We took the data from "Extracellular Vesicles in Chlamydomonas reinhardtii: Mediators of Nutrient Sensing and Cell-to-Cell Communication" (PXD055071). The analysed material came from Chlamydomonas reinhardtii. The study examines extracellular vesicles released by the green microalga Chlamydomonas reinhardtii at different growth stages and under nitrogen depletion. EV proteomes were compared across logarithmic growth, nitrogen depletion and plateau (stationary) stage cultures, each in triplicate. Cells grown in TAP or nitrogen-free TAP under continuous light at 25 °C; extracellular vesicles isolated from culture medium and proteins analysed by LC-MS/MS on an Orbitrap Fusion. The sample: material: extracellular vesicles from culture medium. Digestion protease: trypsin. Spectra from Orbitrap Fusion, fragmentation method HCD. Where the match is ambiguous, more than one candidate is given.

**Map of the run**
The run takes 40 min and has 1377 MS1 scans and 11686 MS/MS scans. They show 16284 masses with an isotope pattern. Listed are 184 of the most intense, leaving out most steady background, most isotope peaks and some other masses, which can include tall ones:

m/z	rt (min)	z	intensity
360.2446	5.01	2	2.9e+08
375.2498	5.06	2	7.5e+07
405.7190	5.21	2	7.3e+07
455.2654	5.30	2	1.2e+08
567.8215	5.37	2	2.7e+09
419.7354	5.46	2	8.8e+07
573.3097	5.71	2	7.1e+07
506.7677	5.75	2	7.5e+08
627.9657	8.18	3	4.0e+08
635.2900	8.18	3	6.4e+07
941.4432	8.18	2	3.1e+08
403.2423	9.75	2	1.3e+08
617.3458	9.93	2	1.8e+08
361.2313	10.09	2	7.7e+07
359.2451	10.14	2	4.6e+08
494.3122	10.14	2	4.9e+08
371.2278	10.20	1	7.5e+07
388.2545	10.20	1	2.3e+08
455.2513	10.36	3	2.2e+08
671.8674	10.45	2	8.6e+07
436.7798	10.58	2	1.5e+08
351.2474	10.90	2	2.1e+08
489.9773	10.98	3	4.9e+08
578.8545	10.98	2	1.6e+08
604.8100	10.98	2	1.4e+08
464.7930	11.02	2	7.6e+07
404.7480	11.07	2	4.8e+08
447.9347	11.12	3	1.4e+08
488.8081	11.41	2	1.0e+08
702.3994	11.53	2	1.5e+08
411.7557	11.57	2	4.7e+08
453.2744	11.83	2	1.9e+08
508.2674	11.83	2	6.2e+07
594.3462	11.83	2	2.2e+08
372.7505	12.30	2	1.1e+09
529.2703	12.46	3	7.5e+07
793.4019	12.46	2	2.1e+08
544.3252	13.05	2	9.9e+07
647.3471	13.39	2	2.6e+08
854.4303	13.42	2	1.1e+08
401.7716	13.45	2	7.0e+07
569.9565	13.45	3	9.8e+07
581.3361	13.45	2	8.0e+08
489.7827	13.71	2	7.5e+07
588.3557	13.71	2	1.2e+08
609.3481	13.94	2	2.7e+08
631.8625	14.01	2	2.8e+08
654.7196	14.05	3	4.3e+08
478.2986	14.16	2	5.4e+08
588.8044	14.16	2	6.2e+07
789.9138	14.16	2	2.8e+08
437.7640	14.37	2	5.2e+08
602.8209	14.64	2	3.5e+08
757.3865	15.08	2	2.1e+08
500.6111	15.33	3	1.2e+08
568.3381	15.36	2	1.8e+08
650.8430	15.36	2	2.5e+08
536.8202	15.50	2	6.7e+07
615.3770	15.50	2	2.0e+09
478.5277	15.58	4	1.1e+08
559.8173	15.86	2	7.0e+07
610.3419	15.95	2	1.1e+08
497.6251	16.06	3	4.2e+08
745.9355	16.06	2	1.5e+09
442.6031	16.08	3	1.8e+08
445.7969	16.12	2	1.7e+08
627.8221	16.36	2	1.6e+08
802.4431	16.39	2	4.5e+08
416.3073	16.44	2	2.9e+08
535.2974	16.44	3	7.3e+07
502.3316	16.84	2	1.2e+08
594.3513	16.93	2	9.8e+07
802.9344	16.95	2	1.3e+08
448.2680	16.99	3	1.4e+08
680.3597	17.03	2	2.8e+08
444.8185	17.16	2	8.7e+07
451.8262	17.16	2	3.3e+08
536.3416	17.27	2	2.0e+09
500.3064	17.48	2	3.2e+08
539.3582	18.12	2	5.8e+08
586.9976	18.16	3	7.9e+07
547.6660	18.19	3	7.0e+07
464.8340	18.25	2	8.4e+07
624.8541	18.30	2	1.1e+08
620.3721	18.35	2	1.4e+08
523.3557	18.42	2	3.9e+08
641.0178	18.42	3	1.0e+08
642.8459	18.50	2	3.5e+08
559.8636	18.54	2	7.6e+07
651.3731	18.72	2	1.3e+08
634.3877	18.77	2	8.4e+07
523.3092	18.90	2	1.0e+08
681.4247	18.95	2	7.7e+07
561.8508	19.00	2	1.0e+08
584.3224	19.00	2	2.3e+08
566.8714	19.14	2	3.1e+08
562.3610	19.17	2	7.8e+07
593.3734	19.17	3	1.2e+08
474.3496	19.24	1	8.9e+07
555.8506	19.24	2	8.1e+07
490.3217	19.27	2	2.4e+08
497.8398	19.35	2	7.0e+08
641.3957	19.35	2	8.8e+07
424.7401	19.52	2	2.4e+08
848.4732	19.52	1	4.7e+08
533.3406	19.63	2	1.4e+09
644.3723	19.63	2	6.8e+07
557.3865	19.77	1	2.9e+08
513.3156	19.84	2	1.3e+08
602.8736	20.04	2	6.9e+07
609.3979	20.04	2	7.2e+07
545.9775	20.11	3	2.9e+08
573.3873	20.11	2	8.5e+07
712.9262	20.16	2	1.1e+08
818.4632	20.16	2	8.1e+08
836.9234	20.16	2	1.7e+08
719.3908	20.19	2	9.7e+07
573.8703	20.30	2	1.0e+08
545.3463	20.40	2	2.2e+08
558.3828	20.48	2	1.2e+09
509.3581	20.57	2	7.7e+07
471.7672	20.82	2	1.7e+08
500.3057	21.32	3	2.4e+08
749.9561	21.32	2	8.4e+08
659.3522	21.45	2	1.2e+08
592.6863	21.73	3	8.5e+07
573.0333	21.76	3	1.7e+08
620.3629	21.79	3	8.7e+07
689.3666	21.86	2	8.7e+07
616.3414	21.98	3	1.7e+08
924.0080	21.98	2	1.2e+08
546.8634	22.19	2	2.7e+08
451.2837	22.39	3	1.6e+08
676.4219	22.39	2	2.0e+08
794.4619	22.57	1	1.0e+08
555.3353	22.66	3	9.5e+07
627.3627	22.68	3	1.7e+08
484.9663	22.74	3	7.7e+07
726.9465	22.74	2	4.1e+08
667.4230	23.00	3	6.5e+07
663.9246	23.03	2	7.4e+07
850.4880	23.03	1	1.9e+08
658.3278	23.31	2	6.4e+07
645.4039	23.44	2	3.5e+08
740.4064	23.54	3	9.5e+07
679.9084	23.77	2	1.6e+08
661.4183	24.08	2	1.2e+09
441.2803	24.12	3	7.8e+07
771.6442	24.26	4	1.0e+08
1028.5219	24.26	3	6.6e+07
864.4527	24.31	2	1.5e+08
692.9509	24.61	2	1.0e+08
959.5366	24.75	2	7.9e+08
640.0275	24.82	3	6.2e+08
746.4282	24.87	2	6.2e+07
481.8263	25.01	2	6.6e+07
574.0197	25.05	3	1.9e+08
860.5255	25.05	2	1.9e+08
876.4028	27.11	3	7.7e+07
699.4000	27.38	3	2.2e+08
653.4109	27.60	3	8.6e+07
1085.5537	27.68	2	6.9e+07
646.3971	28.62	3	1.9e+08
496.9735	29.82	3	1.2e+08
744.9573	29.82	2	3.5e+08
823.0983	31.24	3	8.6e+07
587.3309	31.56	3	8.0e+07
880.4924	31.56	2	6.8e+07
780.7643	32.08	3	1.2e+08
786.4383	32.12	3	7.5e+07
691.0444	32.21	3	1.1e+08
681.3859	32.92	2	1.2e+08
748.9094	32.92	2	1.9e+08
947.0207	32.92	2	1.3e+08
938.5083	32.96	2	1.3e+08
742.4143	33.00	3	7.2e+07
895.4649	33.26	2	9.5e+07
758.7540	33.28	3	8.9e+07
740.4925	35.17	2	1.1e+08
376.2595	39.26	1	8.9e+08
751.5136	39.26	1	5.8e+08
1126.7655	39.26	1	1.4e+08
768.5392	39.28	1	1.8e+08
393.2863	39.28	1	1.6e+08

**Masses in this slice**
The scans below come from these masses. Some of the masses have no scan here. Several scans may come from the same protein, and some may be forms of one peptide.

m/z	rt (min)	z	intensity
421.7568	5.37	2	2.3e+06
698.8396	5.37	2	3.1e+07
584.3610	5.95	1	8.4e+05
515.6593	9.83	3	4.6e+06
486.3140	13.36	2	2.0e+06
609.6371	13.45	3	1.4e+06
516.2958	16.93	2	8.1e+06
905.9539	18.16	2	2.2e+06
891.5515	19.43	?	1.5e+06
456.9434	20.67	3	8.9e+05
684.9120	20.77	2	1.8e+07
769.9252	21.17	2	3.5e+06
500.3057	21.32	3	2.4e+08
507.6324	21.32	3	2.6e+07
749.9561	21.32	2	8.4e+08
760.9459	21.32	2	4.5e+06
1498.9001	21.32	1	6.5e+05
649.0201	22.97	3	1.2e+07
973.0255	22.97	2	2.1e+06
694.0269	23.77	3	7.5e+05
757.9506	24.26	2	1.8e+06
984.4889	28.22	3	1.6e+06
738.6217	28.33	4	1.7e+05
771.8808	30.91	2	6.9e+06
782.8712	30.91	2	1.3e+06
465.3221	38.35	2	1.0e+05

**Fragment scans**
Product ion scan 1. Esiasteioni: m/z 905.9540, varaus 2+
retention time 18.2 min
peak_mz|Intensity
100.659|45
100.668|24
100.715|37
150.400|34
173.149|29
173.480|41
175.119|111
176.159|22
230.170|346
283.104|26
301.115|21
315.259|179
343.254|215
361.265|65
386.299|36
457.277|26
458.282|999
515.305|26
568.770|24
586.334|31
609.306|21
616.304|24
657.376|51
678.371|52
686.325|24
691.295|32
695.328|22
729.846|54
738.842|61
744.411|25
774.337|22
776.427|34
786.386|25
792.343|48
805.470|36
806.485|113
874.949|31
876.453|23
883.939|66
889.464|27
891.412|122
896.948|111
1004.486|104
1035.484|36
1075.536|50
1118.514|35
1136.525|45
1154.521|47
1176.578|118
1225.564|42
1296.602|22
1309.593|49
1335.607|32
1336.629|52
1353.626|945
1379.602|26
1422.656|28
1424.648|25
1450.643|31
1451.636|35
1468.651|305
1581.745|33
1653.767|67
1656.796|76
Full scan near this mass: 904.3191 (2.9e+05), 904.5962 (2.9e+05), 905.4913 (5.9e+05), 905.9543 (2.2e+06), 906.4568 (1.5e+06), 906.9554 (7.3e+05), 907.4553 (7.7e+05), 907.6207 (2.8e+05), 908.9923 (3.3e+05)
Call: [TMT6plex]-IN[Deamidated]GAASC[Carbamidomethyl]MTLSGTAAR 0.99
Source protein: Pherophorin domain-containing protein (CHLRE_01g047265v5, A0A2K3E7T6)
Fragment annotation:
y_1: 175.119
y_8: 776.427
y_11: 1154.521
y_12: 1225.564
y_13: 1296.602
y_14: 1353.626
y_15: 1468.651
b_1: 343.254
b_2: 458.282
b_3: 515.305
b_4: 586.334
b_5: 657.376
b_6: 744.411
b_8: 1035.484
b_9: 1136.525
b_11: 1336.629
y_9-H2O: 889.464
y_11-H2O++: 568.770
y_14-H2O: 1335.607
y_15-H2O: 1450.643
y_15-NH3: 1451.636
b_9-H2O: 1118.514
a_1: 315.259
parent-H2O++: 896.948
whole tag: 230.170

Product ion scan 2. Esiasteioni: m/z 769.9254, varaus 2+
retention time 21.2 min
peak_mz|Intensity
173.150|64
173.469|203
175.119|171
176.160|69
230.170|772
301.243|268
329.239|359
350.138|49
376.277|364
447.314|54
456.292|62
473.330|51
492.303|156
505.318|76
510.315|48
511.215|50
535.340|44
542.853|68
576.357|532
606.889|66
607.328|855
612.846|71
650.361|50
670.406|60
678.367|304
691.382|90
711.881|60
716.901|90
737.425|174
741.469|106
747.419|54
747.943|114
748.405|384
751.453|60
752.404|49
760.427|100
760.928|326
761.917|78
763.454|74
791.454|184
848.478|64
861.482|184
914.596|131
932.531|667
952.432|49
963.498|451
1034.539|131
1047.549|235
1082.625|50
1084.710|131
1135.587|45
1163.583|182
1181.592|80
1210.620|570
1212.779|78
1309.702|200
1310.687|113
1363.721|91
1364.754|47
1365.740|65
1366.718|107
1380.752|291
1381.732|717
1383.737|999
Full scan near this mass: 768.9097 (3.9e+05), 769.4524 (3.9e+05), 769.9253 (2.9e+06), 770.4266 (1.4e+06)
Call: [TMT6plex]-VYDALGDAEK[TMT6plex] 0.99
Source protein: Uncharacterized protein (CHLRE_16g666500v5, A0A2K3CTW3)
Fragment annotation:
y_1: 376.277
y_2: 505.318
y_3: 576.357
y_4: 691.382
y_5: 748.405
y_6: 861.482
y_7: 932.531
y_8: 1047.549
y_9: 1210.620
b_1: 329.239
b_2: 492.303
b_3: 607.328
b_4: 678.367
b_5: 791.454
b_6: 848.478
b_7: 963.498
b_8: 1034.539
b_9: 1163.583
a_1: 301.243
a_5: 763.454
a_9: 1135.587
parent-H2O++: 760.928
whole tag: 230.170

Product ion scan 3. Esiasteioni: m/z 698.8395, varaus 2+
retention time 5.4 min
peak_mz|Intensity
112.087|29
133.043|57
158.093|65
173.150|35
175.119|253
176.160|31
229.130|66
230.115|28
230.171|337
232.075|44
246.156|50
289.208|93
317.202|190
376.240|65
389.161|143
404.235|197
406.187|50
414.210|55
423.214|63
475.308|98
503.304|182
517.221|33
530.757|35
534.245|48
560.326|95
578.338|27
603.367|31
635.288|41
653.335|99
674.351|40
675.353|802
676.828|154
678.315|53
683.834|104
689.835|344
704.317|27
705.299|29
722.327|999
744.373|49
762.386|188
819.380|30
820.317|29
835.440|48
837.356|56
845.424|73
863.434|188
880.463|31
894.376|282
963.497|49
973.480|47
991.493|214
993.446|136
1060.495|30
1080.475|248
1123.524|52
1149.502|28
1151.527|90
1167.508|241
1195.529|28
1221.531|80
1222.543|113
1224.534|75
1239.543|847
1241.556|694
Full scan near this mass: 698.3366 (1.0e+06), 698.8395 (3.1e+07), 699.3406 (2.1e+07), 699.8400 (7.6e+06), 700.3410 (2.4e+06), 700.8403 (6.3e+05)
Call: [TMT6plex]-SSVGDSTQC[Carbamidomethyl]AR 0.99
Source protein: Pherophorin domain-containing protein (CHLRE_01g047265v5, A0A2K3E7T6)
Fragment annotation:
y_1: 175.119
y_2: 246.156
y_3: 406.187
y_4: 534.245
y_5: 635.288
y_6: 722.327
y_7: 837.356
y_8: 894.376
y_9: 993.446
y_10: 1080.475
b_1: 317.202
b_2: 404.235
b_3: 503.304
b_4: 560.326
b_5: 675.353
b_6: 762.386
b_7: 863.434
b_8: 991.493
b_9: 1151.527
y_1-NH3: 158.093
y_2-NH3: 229.130
y_3-NH3: 389.161
y_4-NH3: 517.221
y_6-H2O: 704.317
y_6-NH3: 705.299
b_6-H2O: 744.373
b_7-H2O: 845.424
b_8-H2O: 973.480
a_1: 289.208
a_2: 376.240
a_3: 475.308
a_7: 835.440
a_8: 963.497
a_9: 1123.524
parent-H2O++: 689.835
int(TQ): 230.115
int(C[Carbamidomethyl]A): 232.075
imm. R-NH3: 112.087
imm. C(cam): 133.043
whole tag: 230.171

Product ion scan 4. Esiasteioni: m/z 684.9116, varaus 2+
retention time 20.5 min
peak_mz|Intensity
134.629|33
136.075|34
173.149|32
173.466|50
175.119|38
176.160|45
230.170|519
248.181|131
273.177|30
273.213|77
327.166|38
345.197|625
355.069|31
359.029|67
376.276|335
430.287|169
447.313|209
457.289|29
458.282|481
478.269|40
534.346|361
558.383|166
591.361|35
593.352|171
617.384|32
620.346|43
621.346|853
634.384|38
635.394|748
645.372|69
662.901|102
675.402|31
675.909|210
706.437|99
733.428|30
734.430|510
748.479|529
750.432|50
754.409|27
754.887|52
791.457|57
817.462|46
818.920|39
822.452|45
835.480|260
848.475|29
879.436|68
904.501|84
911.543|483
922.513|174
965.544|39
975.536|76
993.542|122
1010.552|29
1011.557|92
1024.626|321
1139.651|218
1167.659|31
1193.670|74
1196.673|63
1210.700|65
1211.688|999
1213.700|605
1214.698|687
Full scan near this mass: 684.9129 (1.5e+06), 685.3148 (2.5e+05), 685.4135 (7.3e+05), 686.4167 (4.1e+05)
Call: [TMT6plex]-DLYITSAK[TMT6plex] 0.99
Source protein: 40S ribosomal protein S7 (CHLRE_12g498900v5, A8JGI9)
Fragment annotation:
y_1: 376.276
y_2: 447.313
y_3: 534.346
y_4: 635.394
y_5: 748.479
y_6: 911.543
y_7: 1024.626
b_1: 345.197
b_2: 458.282
b_3: 621.346
b_4: 734.430
b_5: 835.480
b_6: 922.513
b_7: 993.542
y_4-H2O: 617.384
b_5-H2O: 817.462
b_6-H2O: 904.501
b_7-H2O: 975.536
a_2: 430.287
a_3: 593.352
a_4: 706.437
parent-H2O++: 675.909
imm. Y: 136.075
whole tag: 230.170

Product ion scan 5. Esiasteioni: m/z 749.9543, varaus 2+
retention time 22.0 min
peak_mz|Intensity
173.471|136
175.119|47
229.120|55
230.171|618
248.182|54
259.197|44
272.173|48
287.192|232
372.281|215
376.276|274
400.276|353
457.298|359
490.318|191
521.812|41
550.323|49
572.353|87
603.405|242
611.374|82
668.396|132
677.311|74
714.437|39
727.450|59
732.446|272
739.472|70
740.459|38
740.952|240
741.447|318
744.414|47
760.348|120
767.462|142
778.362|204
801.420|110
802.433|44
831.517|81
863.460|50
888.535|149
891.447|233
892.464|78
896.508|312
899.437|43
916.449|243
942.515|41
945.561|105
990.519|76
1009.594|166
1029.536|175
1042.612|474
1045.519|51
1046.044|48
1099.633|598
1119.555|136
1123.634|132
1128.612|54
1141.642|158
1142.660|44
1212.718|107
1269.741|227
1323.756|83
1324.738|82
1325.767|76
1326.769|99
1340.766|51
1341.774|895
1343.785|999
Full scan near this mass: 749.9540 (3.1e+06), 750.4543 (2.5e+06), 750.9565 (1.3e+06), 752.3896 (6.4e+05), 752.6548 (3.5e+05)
Call: [TMT6plex]-GLGPGGVELNK[TMT6plex] 0.99
Source protein: Uncharacterized protein (CHLRE_17g738000v5, A0A2K3CRI8)
Fragment annotation:
y_1: 376.276
y_2: 490.318
y_3: 603.405
y_4: 732.446
y_5: 831.517
y_6: 888.535
y_7: 945.561
y_8: 1042.612
y_8++: 521.812
y_9: 1099.633
y_9++: 550.323
y_10: 1212.718
b_1: 287.192
b_2: 400.276
b_3: 457.298
b_5: 611.374
b_6: 668.396
b_7: 767.462
b_8: 896.508
b_9: 1009.594
b_10: 1123.634
y_4-H2O: 714.437
a_1: 259.197
a_2: 372.281
a_7: 739.472
parent-H2O++: 740.952
parent-NH3++: 741.447
int(VE): 229.120
whole tag: 230.171

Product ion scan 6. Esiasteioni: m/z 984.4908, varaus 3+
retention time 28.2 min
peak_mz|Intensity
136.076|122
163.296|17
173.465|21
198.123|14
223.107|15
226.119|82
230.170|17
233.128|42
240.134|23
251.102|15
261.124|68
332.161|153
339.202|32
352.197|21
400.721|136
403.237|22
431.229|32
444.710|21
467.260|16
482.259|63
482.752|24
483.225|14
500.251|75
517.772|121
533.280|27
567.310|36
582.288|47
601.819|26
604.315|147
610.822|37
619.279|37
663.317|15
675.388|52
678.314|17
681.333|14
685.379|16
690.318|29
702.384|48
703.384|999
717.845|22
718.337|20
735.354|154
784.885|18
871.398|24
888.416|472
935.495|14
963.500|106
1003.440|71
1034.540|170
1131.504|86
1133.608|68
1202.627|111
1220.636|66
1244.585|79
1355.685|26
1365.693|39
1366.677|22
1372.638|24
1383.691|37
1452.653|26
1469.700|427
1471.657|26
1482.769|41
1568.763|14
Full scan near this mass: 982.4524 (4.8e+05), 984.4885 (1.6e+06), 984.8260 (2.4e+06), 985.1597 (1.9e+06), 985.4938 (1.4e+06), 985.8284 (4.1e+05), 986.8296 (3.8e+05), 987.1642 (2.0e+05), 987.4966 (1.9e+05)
Call: [TMT6plex]-SSEAVPYAVSYVPQLQDPTAHC[Carbamidomethyl]FR 0.99
Source protein: Pherophorin domain-containing protein (CHLRE_01g047265v5, A0A2K3E7T6)
Fragment annotation:
y_4: 619.279
y_5: 690.318
y_7: 888.416
y_7++: 444.710
y_8: 1003.440
y_9: 1131.504
y_10: 1244.585
y_11: 1372.638
y_12: 1469.700
y_12++: 735.354
y_13: 1568.763
y_13++: 784.885
b_3: 533.280
b_4: 604.315
b_5: 703.384
b_7: 963.500
b_8: 1034.540
b_9: 1133.608
b_10: 1220.636
b_11: 1383.691
b_12: 1482.769
y_7-NH3: 871.398
y_11-NH3++: 678.314
y_12-NH3: 1452.653
b_5-H2O: 685.379
b_10-H2O: 1202.627
b_11-H2O: 1365.693
a_5: 675.388
int(PQ-CO): 198.123
int(SY-CO): 223.107
int(PQ): 226.119
int(PY-CO): 233.128
int(SY): 251.102
int(PY): 261.124
int(PYA): 332.161
int(PQL): 339.202
int(AVPY): 431.229
int(PQLQ): 467.260
int(PQLQD): 582.288
imm. Y: 136.076
whole tag: 230.170

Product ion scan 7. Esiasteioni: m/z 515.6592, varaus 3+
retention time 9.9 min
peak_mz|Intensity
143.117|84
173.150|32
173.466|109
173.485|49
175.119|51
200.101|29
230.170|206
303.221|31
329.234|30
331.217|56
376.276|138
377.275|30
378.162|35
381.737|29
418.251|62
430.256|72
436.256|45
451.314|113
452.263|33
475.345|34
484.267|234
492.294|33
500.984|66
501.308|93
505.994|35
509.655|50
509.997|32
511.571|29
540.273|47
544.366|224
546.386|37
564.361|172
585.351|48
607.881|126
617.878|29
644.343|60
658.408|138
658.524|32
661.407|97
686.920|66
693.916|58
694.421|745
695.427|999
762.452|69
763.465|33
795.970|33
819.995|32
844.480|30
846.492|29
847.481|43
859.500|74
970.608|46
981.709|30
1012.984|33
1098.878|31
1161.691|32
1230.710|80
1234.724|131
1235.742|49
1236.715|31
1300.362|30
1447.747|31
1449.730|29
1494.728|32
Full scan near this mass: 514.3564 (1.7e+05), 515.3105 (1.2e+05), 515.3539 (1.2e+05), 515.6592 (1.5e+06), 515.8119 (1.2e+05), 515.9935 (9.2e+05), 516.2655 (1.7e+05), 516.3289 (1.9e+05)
Call: [TMT6plex]-TSPEK[TMT6plex]PAK[TMT6plex] 0.70 or something unlisted 0.30
Source protein: Uncharacterized protein (CHLRE_03g162850v5, A0A2K3DWI8), if the peptide is right
Fragment annotation:
y_1: 376.276
y_3: 544.366
y_4++: 451.314
y_6++: 564.361
y_7++: 607.881
b_1: 331.217
b_2: 418.251
b_4: 644.343
b_5++: 501.308
b_7++: 585.351
b_5-H2O++: 492.294
a_1: 303.221
parent-H2O+++: 509.655
whole tag: 230.170

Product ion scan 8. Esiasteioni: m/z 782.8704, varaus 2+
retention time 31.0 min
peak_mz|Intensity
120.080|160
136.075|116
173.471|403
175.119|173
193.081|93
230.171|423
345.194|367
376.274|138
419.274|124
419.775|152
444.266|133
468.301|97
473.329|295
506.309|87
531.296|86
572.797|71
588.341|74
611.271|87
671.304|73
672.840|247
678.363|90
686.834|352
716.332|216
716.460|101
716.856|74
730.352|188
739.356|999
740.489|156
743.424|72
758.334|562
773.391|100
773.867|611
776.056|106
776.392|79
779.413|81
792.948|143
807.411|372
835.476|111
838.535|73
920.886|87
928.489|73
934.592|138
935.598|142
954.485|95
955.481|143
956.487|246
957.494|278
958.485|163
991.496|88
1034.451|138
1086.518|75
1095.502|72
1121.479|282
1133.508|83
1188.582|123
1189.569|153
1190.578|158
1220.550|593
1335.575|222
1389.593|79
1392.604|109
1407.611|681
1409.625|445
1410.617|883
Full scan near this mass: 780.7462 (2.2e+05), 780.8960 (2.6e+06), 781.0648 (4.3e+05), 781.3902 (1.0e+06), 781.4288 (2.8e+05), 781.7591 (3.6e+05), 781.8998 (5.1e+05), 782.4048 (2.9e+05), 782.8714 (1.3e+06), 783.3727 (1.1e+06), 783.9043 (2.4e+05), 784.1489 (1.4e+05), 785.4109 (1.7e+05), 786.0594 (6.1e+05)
Call: [TMT6plex]-DVSFEFPVAESS plus a sodium ion in place of a proton (+21.982 Da), site not determined 0.90
Source protein: 40S ribosomal protein S7 (CHLRE_12g498900v5, A8JGI9)
Fragment annotation:
y_2: 193.081
y_6: 611.271
y_7: 758.334
y_9: 1034.451
y_10: 1121.479
y_11: 1220.550
b_1: 345.194
b_2: 444.266
b_3: 531.296
b_4: 678.363
b_5: 807.411
b_6: 954.485
a_5: 779.413
parent-H2O++: 773.867
imm. F: 120.080
whole tag: 230.171

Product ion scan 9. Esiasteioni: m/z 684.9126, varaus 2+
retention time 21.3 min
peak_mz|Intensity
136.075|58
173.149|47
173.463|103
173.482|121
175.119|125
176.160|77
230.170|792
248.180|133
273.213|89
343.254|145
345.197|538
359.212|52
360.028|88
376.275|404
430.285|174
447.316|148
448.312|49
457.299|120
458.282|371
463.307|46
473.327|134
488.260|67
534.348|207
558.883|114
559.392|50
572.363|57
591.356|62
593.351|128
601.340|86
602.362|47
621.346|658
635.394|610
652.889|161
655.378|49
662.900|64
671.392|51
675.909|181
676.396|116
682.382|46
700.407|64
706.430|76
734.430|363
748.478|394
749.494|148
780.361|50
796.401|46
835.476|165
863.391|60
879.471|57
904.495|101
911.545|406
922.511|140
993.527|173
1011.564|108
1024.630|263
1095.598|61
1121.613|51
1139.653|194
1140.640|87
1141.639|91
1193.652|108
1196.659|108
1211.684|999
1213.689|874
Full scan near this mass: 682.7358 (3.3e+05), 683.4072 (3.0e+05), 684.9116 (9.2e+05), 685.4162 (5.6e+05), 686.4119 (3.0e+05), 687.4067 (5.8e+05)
Same precursor as scan 4. Shared peaks include that scan's b_6, y_1, y_2, y_3, y_4, y_5, y_6 and y_7.
Call: [TMT6plex]-DLYITSAK[TMT6plex] 0.99
Source protein: 40S ribosomal protein S7 (CHLRE_12g498900v5, A8JGI9)
Fragment annotation:
y_1: 376.275
y_2: 447.316
y_3: 534.348
y_4: 635.394
y_5: 748.478
y_6: 911.545
y_7: 1024.630
b_1: 345.197
b_2: 458.282
b_3: 621.346
b_4: 734.430
b_5: 835.476
b_6: 922.511
b_6-H2O: 904.495
a_2: 430.285
a_3: 593.351
a_4: 706.430
parent-H2O++: 675.909
parent-NH3++: 676.396
imm. Y: 136.075
whole tag: 230.170

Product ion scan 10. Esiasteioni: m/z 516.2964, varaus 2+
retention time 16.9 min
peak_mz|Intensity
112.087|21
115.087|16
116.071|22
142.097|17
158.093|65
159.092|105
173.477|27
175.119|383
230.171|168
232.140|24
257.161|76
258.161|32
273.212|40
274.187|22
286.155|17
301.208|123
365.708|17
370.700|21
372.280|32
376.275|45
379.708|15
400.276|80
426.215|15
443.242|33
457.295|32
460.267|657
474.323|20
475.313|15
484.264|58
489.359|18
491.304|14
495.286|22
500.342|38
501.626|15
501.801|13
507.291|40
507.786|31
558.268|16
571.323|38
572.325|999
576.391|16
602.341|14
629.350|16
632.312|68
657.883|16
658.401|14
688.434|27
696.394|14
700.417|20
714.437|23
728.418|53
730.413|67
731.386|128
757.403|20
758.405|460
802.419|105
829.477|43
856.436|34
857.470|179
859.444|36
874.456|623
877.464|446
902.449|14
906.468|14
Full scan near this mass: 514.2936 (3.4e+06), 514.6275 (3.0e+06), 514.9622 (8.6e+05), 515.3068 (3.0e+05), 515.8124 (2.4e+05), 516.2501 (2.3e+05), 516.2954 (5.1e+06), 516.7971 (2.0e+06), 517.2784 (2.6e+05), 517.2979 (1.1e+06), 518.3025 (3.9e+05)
Call: [TMT6plex]-AVGDWVR 0.99
Source protein: Uncharacterized protein (CHLRE_10g463350v5, A8I1E4)
Fragment annotation:
y_1: 175.119
y_2: 274.187
y_3: 460.267
y_5: 632.312
y_6: 731.386
b_1: 301.208
b_2: 400.276
b_3: 457.295
b_4: 572.325
b_5: 758.405
b_6: 857.470
y_1-NH3: 158.093
y_2-NH3: 257.161
y_3-NH3: 443.242
y_4-NH3: 558.268
a_1: 273.212
a_2: 372.280
a_5: 730.413
a_6: 829.477
parent-H2O++: 507.291
parent-NH3++: 507.786
int(WV-CO): 258.161
int(WV): 286.155
imm. R-NH3: 112.087
imm. W: 159.092
whole tag: 230.171

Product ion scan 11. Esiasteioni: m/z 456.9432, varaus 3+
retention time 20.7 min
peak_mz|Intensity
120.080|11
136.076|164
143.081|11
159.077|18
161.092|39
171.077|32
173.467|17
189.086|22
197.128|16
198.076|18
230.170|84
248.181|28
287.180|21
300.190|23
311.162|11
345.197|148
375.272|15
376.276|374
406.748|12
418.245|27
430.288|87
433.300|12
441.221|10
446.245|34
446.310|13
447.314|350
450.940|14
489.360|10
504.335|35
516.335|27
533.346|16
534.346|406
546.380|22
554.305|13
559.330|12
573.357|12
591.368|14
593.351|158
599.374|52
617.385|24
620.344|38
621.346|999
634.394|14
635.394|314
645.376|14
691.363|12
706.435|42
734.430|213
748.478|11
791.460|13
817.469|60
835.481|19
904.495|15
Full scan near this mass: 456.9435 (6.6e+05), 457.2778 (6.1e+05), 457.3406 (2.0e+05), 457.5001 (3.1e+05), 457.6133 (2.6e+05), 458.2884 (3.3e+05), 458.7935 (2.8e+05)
The same neutral mass as scan 4, at another charge and at about the same time. Recurring here: scan 4's b_3, b_4, b_5, y_1, y_2, y_3, y_4 and y_5.
Call: [TMT6plex]-DLYITSAK[TMT6plex] 0.99
Source protein: 40S ribosomal protein S7 (CHLRE_12g498900v5, A8JGI9)
Fragment annotation:
y_1: 376.276
y_2: 447.314
y_3: 534.346
y_4: 635.394
y_5: 748.478
b_1: 345.197
b_3: 621.346
b_4: 734.430
b_5: 835.481
y_3-H2O: 516.335
y_4-H2O: 617.385
b_5-H2O: 817.469
b_6-H2O: 904.495
a_2: 430.288
a_3: 593.351
a_4: 706.435
parent-H2O+++: 450.940
int(SA): 159.077
int(TS-CO): 161.092
int(TS-H2O): 171.077
int(TS): 189.086
imm. Y: 136.076
whole tag: 230.170

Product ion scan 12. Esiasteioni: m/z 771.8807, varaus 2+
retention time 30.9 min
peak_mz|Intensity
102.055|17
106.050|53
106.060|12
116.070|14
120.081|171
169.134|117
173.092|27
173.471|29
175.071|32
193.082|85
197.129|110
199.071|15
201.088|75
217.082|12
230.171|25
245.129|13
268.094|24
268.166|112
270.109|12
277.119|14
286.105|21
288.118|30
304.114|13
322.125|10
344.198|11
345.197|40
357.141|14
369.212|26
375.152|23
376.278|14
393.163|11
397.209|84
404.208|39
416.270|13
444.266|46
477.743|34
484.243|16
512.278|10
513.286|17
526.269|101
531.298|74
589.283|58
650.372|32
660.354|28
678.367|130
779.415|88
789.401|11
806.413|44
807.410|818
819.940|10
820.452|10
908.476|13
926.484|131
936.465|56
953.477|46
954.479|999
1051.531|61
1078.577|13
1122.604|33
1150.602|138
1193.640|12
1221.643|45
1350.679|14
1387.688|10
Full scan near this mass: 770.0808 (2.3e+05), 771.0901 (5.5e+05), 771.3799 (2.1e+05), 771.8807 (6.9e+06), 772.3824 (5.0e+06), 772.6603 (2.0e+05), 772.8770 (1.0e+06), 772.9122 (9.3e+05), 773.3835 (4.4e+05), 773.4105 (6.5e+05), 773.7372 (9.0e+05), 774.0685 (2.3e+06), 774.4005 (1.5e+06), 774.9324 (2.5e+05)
Compared with scan 8, the neutral mass is about 21.98 Da lighter. Shared peaks include scan 8's b_1, b_2, b_3, b_4, b_5, b_6 and y_2. Shifted by that mass: that scan's y_6 to 589.283.
Call: [TMT6plex]-DVSFEFPVAESS 0.99
Source protein: 40S ribosomal protein S7 (CHLRE_12g498900v5, A8JGI9)
Fragment annotation:
y_1: 106.050
y_2: 193.082
y_3: 322.125
y_4: 393.163
y_6: 589.283
b_1: 345.197
b_2: 444.266
b_3: 531.298
b_4: 678.367
b_5: 807.410
b_6: 954.479
b_7: 1051.531
b_8: 1150.602
b_9: 1221.643
b_10: 1350.679
y_2-H2O: 175.071
y_3-H2O: 304.114
y_4-H2O: 375.152
b_3-H2O: 513.286
b_4-H2O: 660.354
b_5-H2O: 789.401
b_6-H2O: 936.465
a_2: 416.270
a_4: 650.372
a_5: 779.415
a_6: 926.484
a_8: 1122.604
a_9: 1193.640
int(PV-CO): 169.134
int(AE-CO): 173.092
int(PV): 197.129
int(ES-H2O): 199.071
int(AE): 201.088
int(ES): 217.082
int(FP): 245.129
int(PVA): 268.166
int(AES-H2O): 270.109
int(FE): 277.119
int(AES): 288.118
int(FPV): 344.198
int(PVAE): 397.209
int(PVAES): 484.243
imm. E: 102.055
imm. F: 120.081
whole tag: 230.171

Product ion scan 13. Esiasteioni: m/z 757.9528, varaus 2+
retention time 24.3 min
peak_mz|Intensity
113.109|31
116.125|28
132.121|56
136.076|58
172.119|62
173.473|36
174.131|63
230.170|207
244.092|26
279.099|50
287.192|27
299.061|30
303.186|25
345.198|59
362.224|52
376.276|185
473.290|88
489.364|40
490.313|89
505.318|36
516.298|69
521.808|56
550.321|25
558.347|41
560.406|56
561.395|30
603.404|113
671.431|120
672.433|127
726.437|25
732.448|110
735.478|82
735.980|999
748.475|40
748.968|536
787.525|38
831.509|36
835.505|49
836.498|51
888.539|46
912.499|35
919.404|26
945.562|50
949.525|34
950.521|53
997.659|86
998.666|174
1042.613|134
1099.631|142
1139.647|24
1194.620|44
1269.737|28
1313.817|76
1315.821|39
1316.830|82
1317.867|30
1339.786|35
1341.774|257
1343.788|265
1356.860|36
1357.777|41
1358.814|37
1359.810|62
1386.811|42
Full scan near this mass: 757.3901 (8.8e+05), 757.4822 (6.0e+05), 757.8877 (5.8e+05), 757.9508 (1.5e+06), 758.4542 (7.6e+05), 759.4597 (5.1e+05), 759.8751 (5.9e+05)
Call: unidentified

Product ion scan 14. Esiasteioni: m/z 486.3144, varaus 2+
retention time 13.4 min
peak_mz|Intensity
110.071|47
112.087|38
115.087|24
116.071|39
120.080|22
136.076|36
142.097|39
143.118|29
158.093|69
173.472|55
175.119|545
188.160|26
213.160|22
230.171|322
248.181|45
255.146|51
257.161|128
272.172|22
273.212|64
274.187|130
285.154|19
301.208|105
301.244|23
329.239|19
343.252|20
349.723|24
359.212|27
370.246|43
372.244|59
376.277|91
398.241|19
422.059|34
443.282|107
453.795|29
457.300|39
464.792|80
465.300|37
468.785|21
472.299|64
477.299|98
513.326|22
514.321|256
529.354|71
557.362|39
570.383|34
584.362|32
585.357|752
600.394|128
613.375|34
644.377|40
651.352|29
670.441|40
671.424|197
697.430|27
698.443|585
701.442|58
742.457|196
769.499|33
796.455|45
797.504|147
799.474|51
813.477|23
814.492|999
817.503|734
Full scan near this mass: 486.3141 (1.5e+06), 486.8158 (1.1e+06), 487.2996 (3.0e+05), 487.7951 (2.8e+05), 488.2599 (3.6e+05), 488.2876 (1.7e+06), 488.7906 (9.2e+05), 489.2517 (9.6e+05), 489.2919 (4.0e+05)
Call: [TMT6plex]-AAAAALVR 0.99
Source protein: U-box domain-containing protein (CHLRE_08g383550v5, A0A2K3DI85)
Fragment annotation:
y_1: 175.119
y_2: 274.187
y_5: 529.354
y_7: 671.424
b_1: 301.208
b_2: 372.244
b_3: 443.282
b_4: 514.321
b_5: 585.357
b_6: 698.443
b_7: 797.504
y_1-NH3: 158.093
y_2-NH3: 257.161
y_3-NH3: 370.246
a_1: 273.212
a_5: 557.362
int(LV): 213.160
imm. R-NH3: 112.087
whole tag: 230.171

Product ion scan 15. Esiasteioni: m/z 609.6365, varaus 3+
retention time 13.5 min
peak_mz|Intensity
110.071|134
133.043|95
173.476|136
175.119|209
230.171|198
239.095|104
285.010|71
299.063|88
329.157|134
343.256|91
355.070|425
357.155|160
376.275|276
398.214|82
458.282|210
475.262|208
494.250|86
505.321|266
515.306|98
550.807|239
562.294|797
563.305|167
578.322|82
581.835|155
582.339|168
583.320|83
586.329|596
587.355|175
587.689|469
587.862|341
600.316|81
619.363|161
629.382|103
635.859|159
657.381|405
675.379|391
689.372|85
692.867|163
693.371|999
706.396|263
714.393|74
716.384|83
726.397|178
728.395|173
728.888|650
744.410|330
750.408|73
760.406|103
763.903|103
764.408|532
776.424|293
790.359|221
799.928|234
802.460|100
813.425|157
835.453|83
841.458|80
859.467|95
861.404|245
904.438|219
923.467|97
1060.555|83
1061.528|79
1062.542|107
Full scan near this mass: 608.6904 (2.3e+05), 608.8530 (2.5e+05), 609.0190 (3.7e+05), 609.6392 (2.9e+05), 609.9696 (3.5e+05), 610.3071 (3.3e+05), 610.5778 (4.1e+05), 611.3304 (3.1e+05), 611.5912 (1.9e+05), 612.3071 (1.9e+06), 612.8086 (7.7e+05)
Relative to scan 1, the neutral mass is about 15.99 Da heavier. Shared peaks include scan 1's b_1, b_2, b_3, b_5, b_6, y_1 and y_8.
Call: [TMT6plex]-IN[Deamidated]GAASC[Carbamidomethyl]M[Oxidation]TLSGTAAR 0.99
Source protein: Pherophorin domain-containing protein (CHLRE_01g047265v5, A0A2K3E7T6)
Fragment annotation:
y_1: 175.119
y_5: 475.262
y_6: 562.294
y_7: 675.379
y_8: 776.424
y_9: 923.467
b_1: 343.256
b_2: 458.282
b_3: 515.306
b_5: 657.381
b_6: 744.410
b_7: 904.438
y_9-CH4SO: 859.467
b_6-H2O: 726.397
a_5: 629.382
imm. C(cam): 133.043
whole tag: 230.171

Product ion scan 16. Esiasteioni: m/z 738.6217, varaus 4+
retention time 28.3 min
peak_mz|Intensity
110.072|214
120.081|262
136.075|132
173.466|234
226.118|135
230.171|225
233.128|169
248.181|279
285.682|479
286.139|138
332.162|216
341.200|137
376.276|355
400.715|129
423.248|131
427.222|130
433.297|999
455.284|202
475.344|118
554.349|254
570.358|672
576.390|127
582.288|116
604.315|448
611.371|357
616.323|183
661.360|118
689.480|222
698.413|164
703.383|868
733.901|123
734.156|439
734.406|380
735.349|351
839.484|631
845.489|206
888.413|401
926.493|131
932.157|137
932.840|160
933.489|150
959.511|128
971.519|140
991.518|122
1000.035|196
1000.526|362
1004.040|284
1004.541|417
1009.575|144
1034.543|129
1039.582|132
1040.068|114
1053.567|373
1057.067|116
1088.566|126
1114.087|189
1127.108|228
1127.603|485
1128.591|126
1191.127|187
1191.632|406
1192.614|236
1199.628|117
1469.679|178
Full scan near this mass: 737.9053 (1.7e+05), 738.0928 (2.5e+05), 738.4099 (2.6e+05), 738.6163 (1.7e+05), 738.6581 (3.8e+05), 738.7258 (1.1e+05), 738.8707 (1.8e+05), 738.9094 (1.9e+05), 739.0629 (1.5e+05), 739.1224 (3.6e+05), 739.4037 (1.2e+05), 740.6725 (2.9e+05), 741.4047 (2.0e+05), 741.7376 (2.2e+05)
Same neutral mass as scan 6, in a different charge state and at about the same time. Shared peaks include scan 6's b_4, b_5, b_8, y_7, y_12 and y_12++.
Call: [TMT6plex]-SSEAVPYAVSYVPQLQDPTAHC[Carbamidomethyl]FR 0.60 or something unlisted 0.40
Source protein: Pherophorin domain-containing protein (CHLRE_01g047265v5, A0A2K3E7T6), if the peptide is right
Fragment annotation:
y_7: 888.413
y_12: 1469.679
y_12++: 735.349
b_4: 604.315
b_5: 703.383
b_8: 1034.543
imm. H: 110.072
imm. F: 120.081
imm. Y: 136.075
whole tag: 230.171

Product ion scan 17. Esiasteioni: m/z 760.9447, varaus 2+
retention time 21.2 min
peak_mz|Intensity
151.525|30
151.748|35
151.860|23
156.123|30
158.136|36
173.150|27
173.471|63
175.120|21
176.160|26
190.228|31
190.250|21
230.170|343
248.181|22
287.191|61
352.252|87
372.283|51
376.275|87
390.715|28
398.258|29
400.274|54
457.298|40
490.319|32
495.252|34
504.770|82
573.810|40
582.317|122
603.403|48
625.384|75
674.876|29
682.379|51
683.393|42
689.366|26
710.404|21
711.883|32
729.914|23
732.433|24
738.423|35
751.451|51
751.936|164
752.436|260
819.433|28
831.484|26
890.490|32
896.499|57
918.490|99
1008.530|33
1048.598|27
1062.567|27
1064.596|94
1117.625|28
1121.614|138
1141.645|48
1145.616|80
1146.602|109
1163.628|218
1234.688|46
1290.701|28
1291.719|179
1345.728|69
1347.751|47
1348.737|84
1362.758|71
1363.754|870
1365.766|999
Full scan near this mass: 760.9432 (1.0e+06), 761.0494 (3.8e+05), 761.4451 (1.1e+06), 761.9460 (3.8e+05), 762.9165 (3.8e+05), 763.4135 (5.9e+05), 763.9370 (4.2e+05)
Compared with scan 5, the neutral mass is about 21.98 Da heavier. Shared peaks include scan 5's b_1, b_2, b_3, y_1, y_2 and y_3. Moved by the same mass: scan 5's b_8 to 918.490, b_10 to 1145.616, y_8 to 1064.596, y_9 to 1121.614, y_10 to 1234.688.
Call: [TMT6plex]-GLGPGGVELNK[TMT6plex] plus a sodium ion in place of a proton (+21.982 Da), site not determined 0.90
Source protein: Uncharacterized protein (CHLRE_17g738000v5, A0A2K3CRI8)
Fragment annotation:
y_1: 376.275
y_2: 490.319
y_3: 603.403
y_8: 1064.596
y_9: 1121.614
y_10: 1234.688
b_1: 287.191
b_2: 400.274
b_3: 457.298
b_8: 918.490
b_10: 1145.616
a_2: 372.283
a_8: 890.490
a_10: 1117.625
parent-H2O++: 751.936
parent-NH3++: 752.436
whole tag: 230.170

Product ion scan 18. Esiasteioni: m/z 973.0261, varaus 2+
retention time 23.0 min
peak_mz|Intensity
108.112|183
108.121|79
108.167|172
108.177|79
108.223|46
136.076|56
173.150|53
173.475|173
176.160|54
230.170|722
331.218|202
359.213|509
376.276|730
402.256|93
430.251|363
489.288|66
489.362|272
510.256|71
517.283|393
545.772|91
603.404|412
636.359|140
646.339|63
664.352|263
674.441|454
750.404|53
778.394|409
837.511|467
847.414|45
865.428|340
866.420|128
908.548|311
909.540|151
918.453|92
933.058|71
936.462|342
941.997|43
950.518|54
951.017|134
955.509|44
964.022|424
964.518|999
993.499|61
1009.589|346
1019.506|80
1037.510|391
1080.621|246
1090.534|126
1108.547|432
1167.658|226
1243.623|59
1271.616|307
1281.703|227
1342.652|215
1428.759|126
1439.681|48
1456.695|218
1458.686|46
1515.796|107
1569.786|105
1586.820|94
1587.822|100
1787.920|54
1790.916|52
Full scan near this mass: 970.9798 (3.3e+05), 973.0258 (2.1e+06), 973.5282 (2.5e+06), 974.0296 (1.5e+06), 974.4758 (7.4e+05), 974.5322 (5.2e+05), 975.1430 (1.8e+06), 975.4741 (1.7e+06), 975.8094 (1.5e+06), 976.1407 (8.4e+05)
Call: [TMT6plex]-EASFNSATAYANIK[TMT6plex] 0.99
Source protein: Uncharacterized protein (CHLRE_10g463350v5, A8I1E4)
Fragment annotation:
y_1: 376.276
y_2: 489.362
y_3: 603.404
y_4: 674.441
y_5: 837.511
y_6: 908.548
y_7: 1009.589
y_8: 1080.621
y_9: 1167.658
y_10: 1281.703
y_11: 1428.759
y_12: 1515.796
b_1: 359.213
b_2: 430.251
b_3: 517.283
b_4: 664.352
b_5: 778.394
b_6: 865.428
b_7: 936.462
b_8: 1037.510
b_9: 1108.547
b_10: 1271.616
b_11: 1342.652
b_12: 1456.695
b_13: 1569.786
b_4-H2O: 646.339
b_6-H2O: 847.414
b_7-H2O: 918.453
b_8-H2O: 1019.506
b_9-H2O: 1090.534
b_12-NH3: 1439.681
a_1: 331.218
a_2: 402.256
a_3: 489.288
a_4: 636.359
a_5: 750.404
a_10: 1243.623
parent-H2O++: 964.022
parent-NH3++: 964.518
imm. Y: 136.076
whole tag: 230.170

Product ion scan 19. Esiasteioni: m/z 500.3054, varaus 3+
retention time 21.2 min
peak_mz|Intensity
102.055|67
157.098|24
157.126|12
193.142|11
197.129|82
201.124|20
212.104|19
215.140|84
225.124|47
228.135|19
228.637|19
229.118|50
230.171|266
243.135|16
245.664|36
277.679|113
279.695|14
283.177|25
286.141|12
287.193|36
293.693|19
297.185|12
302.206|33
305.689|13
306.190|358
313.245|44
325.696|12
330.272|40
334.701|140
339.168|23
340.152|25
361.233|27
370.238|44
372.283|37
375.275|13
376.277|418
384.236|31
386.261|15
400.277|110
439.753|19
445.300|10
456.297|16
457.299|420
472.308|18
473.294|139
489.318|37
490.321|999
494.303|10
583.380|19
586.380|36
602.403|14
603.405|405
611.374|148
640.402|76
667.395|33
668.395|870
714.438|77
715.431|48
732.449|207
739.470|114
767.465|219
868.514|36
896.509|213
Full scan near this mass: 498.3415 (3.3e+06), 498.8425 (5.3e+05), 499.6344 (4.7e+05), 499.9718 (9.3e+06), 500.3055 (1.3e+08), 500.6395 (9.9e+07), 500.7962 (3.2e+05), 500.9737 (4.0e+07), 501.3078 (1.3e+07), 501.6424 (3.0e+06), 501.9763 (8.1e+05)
Same neutral mass as scan 5, at another charge. Shared peaks include that scan's b_5, b_6, b_7, b_8, y_1, y_2, y_3 and y_4.
Call: [TMT6plex]-GLGPGGVELNK[TMT6plex] 0.99
Source protein: Uncharacterized protein (CHLRE_17g738000v5, A0A2K3CRI8)
Fragment annotation:
y_1: 376.277
y_2: 490.321
y_2++: 245.664
y_3: 603.405
y_3++: 302.206
y_4: 732.449
b_1: 287.193
b_2: 400.277
b_3: 457.299
b_5: 611.374
b_6: 668.395
b_7: 767.465
b_8: 896.509
y_2-H2O: 472.308
y_2-NH3: 473.294
y_3-NH3: 586.380
y_3-NH3++: 293.693
y_4-H2O: 714.438
a_2: 372.283
a_5: 583.380
a_6: 640.402
a_7: 739.470
a_8: 868.514
parent-H2O+++: 494.303
int(GV): 157.098
int(VE-CO): 201.124
int(GPG): 212.104
int(EL-CO): 215.140
int(EL-H2O): 225.124
int(LN): 228.135
int(VE): 229.118
int(EL): 243.135
int(GVE): 286.141
imm. E: 102.055
whole tag: 230.171

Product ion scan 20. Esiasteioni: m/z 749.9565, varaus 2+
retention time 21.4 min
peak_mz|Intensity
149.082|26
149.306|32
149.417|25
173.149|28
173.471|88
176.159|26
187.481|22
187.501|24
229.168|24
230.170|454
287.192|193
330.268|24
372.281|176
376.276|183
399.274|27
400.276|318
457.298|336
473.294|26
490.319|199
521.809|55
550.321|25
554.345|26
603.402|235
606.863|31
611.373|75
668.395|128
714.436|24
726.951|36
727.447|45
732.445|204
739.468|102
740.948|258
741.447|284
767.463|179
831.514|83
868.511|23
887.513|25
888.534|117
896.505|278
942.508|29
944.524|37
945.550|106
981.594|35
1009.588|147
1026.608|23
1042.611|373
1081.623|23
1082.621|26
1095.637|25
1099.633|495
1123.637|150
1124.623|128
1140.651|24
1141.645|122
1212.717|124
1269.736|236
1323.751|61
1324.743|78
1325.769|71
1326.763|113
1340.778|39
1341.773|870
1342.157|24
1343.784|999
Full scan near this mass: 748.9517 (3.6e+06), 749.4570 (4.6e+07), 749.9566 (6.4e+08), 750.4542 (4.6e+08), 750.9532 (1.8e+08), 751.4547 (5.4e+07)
Same neutral mass as scan 19, in a different charge state and at about the same time. Recurring here: scan 19's b_5, b_6, b_7, b_8, y_1, y_2, y_3 and y_4.
Call: [TMT6plex]-GLGPGGVELNK[TMT6plex] 0.99
Source protein: Uncharacterized protein (CHLRE_17g738000v5, A0A2K3CRI8)
Fragment annotation:
y_1: 376.276
y_2: 490.319
y_3: 603.402
y_4: 732.445
y_5: 831.514
y_6: 888.534
y_7: 945.550
y_8: 1042.611
y_8++: 521.809
y_9: 1099.633
y_9++: 550.321
y_10: 1212.717
y_10++: 606.863
b_1: 287.192
b_2: 400.276
b_3: 457.298
b_4: 554.345
b_5: 611.373
b_6: 668.395
b_7: 767.463
b_8: 896.505
b_9: 1009.588
b_10: 1123.637
y_2-NH3: 473.294
y_4-H2O: 714.436
y_9-H2O: 1081.623
a_2: 372.281
a_7: 739.468
a_8: 868.511
a_9: 981.594
a_10: 1095.637
parent-H2O++: 740.948
parent-NH3++: 741.447
whole tag: 230.170
y_9-H2O M+1: 1082.621

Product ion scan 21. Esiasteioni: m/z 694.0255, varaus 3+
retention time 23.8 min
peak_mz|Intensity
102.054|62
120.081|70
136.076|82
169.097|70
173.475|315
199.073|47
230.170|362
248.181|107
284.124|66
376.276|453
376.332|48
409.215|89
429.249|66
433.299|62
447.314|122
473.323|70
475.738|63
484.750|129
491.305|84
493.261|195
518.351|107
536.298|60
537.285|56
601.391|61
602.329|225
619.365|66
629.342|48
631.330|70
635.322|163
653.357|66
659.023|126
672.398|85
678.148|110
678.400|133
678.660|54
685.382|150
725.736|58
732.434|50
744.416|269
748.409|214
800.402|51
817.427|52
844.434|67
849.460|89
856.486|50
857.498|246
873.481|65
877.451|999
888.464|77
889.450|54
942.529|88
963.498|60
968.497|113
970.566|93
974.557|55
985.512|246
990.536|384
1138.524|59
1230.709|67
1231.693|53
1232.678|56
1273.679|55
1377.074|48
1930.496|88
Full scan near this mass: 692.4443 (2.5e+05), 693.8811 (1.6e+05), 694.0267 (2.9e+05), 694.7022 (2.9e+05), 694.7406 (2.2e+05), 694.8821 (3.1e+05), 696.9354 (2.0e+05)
Call: no peptide assigned

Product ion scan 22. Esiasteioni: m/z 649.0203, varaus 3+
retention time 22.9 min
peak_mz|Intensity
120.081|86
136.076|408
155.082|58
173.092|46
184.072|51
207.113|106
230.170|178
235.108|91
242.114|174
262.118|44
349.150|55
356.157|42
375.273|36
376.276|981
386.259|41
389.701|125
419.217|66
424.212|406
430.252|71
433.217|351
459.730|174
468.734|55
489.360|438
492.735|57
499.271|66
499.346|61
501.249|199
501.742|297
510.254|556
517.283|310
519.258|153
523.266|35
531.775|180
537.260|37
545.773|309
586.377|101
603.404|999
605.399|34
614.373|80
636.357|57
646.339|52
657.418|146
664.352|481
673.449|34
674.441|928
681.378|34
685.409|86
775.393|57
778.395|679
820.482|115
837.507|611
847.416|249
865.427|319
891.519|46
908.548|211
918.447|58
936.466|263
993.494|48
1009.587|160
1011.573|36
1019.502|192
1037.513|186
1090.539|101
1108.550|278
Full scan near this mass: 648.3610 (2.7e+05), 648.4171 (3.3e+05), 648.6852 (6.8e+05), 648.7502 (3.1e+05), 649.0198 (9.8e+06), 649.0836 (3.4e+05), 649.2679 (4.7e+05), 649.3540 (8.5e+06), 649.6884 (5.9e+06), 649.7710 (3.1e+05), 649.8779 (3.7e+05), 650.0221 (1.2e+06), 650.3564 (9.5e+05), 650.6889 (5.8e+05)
Same neutral mass as scan 18, in a different charge state and at about the same time. Shared peaks include scan 18's b_9, y_1, y_2, y_3, y_4, y_5, y_6 and y_7.
Call: [TMT6plex]-EASFNSATAYANIK[TMT6plex] 0.99
Source protein: Uncharacterized protein (CHLRE_10g463350v5, A8I1E4)
Fragment annotation:
y_1: 376.276
y_2: 489.360
y_3: 603.404
y_4: 674.441
y_5: 837.507
y_6: 908.548
y_7: 1009.587
b_2: 430.252
b_3: 517.283
b_4: 664.352
b_5: 778.395
b_6: 865.427
b_7: 936.466
b_8: 1037.513
b_9: 1108.550
y_3-NH3: 586.377
y_4-NH3: 657.418
y_5-NH3: 820.482
y_6-NH3: 891.519
b_3-H2O: 499.271
b_4-H2O: 646.339
b_6-H2O: 847.416
b_7-H2O: 918.447
b_8-H2O: 1019.502
b_9-H2O: 1090.539
a_4: 636.357
int(AT-H2O): 155.082
int(AT): 173.092
int(SF-CO): 207.113
int(SF): 235.108
int(FN): 262.118
int(SFN): 349.150
imm. F: 120.081
imm. Y: 136.076
whole tag: 230.170

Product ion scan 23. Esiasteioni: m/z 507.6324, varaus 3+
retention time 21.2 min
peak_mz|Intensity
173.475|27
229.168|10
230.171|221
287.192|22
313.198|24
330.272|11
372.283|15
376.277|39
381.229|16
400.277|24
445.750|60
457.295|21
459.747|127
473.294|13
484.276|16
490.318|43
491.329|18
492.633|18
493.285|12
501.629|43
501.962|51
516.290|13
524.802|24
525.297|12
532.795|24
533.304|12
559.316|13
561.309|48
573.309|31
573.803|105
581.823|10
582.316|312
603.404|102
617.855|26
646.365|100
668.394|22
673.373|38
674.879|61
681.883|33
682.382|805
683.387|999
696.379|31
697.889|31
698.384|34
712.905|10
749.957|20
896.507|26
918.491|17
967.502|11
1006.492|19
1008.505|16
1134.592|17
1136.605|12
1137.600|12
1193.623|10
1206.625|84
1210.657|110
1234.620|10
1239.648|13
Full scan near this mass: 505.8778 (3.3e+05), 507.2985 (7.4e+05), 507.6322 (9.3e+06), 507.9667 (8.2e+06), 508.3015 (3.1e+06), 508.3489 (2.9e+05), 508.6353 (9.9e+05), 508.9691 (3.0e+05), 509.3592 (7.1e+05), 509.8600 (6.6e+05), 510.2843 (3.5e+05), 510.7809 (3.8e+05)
Call: [TMT6plex]-GLGPGGVELNK[TMT6plex] + a sodium ion in place of a proton (+21.982 Da) (site open) 0.40 or something unlisted 0.60
Source protein: Uncharacterized protein (CHLRE_17g738000v5, A0A2K3CRI8), if the peptide is right
Fragment annotation:
y_1: 376.277
y_2: 490.318
y_3: 603.404
y_7++: 484.276
y_8++: 532.795
y_9++: 561.309
y_10++: 617.855
b_1: 287.192
b_2: 400.277
b_3: 457.295
b_6: 668.394
b_8: 918.491
y_2-NH3: 473.294
a_2: 372.283
parent-H2O+++: 501.629
parent-NH3+++: 501.962
whole tag: 230.171

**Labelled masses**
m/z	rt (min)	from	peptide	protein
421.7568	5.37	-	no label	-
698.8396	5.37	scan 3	[TMT6plex]-SSVGDSTQC[Carbamidomethyl]AR	Pherophorin domain-containing protein (A0A2K3E7T6)
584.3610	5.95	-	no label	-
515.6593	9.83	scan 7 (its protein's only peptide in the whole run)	[TMT6plex]-TSPEK[TMT6plex]PAK[TMT6plex] (uncertain)	Uncharacterized protein (A0A2K3DWI8), if the peptide is right (rests on one peptide)
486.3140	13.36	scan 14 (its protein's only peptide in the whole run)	[TMT6plex]-AAAAALVR	U-box domain-containing protein (A0A2K3DI85) (rests on one peptide)
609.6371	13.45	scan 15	[TMT6plex]-IN[Deamidated]GAASC[Carbamidomethyl]M[Oxidation]TLSGTAAR	Pherophorin domain-containing protein (A0A2K3E7T6)
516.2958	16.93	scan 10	[TMT6plex]-AVGDWVR	Uncharacterized protein (A8I1E4)
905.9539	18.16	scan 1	[TMT6plex]-IN[Deamidated]GAASC[Carbamidomethyl]MTLSGTAAR	Pherophorin domain-containing protein (A0A2K3E7T6)
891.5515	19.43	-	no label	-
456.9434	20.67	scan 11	[TMT6plex]-DLYITSAK[TMT6plex]	40S ribosomal protein S7 (A8JGI9)
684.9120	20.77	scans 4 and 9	[TMT6plex]-DLYITSAK[TMT6plex]	40S ribosomal protein S7 (A8JGI9)
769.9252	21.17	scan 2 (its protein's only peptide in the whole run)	[TMT6plex]-VYDALGDAEK[TMT6plex]	Uncharacterized protein (A0A2K3CTW3) (rests on one peptide)
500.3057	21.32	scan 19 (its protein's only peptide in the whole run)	[TMT6plex]-GLGPGGVELNK[TMT6plex]	Uncharacterized protein (A0A2K3CRI8) (rests on one peptide)
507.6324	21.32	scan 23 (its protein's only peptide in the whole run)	[TMT6plex]-GLGPGGVELNK[TMT6plex] with a sodium ion in place of a proton (+21.982 Da) (unlocalised) (only a guess)	Uncharacterized protein (A0A2K3CRI8), if the peptide is right (rests on one peptide)
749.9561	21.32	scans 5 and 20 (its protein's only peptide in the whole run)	[TMT6plex]-GLGPGGVELNK[TMT6plex]	Uncharacterized protein (A0A2K3CRI8) (rests on one peptide)
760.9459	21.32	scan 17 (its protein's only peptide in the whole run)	[TMT6plex]-GLGPGGVELNK[TMT6plex] + a sodium ion in place of a proton (+21.982 Da) (site open)	Uncharacterized protein (A0A2K3CRI8) (rests on one peptide)
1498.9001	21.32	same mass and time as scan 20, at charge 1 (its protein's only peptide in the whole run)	[TMT6plex]-GLGPGGVELNK[TMT6plex]	Uncharacterized protein (A0A2K3CRI8) (rests on one peptide)
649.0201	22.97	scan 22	[TMT6plex]-EASFNSATAYANIK[TMT6plex]	Uncharacterized protein (A8I1E4)
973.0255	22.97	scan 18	[TMT6plex]-EASFNSATAYANIK[TMT6plex]	Uncharacterized protein (A8I1E4)
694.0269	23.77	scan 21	no label	-
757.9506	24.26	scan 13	no label	-
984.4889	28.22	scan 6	[TMT6plex]-SSEAVPYAVSYVPQLQDPTAHC[Carbamidomethyl]FR	Pherophorin domain-containing protein (A0A2K3E7T6)
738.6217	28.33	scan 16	[TMT6plex]-SSEAVPYAVSYVPQLQDPTAHC[Carbamidomethyl]FR (uncertain)	Pherophorin domain-containing protein (A0A2K3E7T6), if the peptide is right
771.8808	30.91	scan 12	[TMT6plex]-DVSFEFPVAESS	40S ribosomal protein S7 (A8JGI9)
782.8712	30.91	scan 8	[TMT6plex]-DVSFEFPVAESS plus a sodium ion in place of a proton (+21.982 Da), site not determined	40S ribosomal protein S7 (A8JGI9)
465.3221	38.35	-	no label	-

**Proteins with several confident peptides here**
- Scans 1, 3, 6 and 15: 3 peptides of Pherophorin domain-containing protein (CHLRE_01g047265v5, A0A2K3E7T6). These scans cover residues 282-292, 504-519 and 1098-1121 of its 1294 residues. Scan 16 may belong here too.
- Scans 4, 8, 9, 11 and 12: 2 peptides of 40S ribosomal protein S7 (CHLRE_12g498900v5, A8JGI9). These scans cover residues 44-51 and 183-194 of its 194 residues.
- Scans 10, 18 and 22: 2 peptides of Uncharacterized protein (CHLRE_10g463350v5, A8I1E4). These scans cover residues 37-50 and 101-107 of its 398 residues.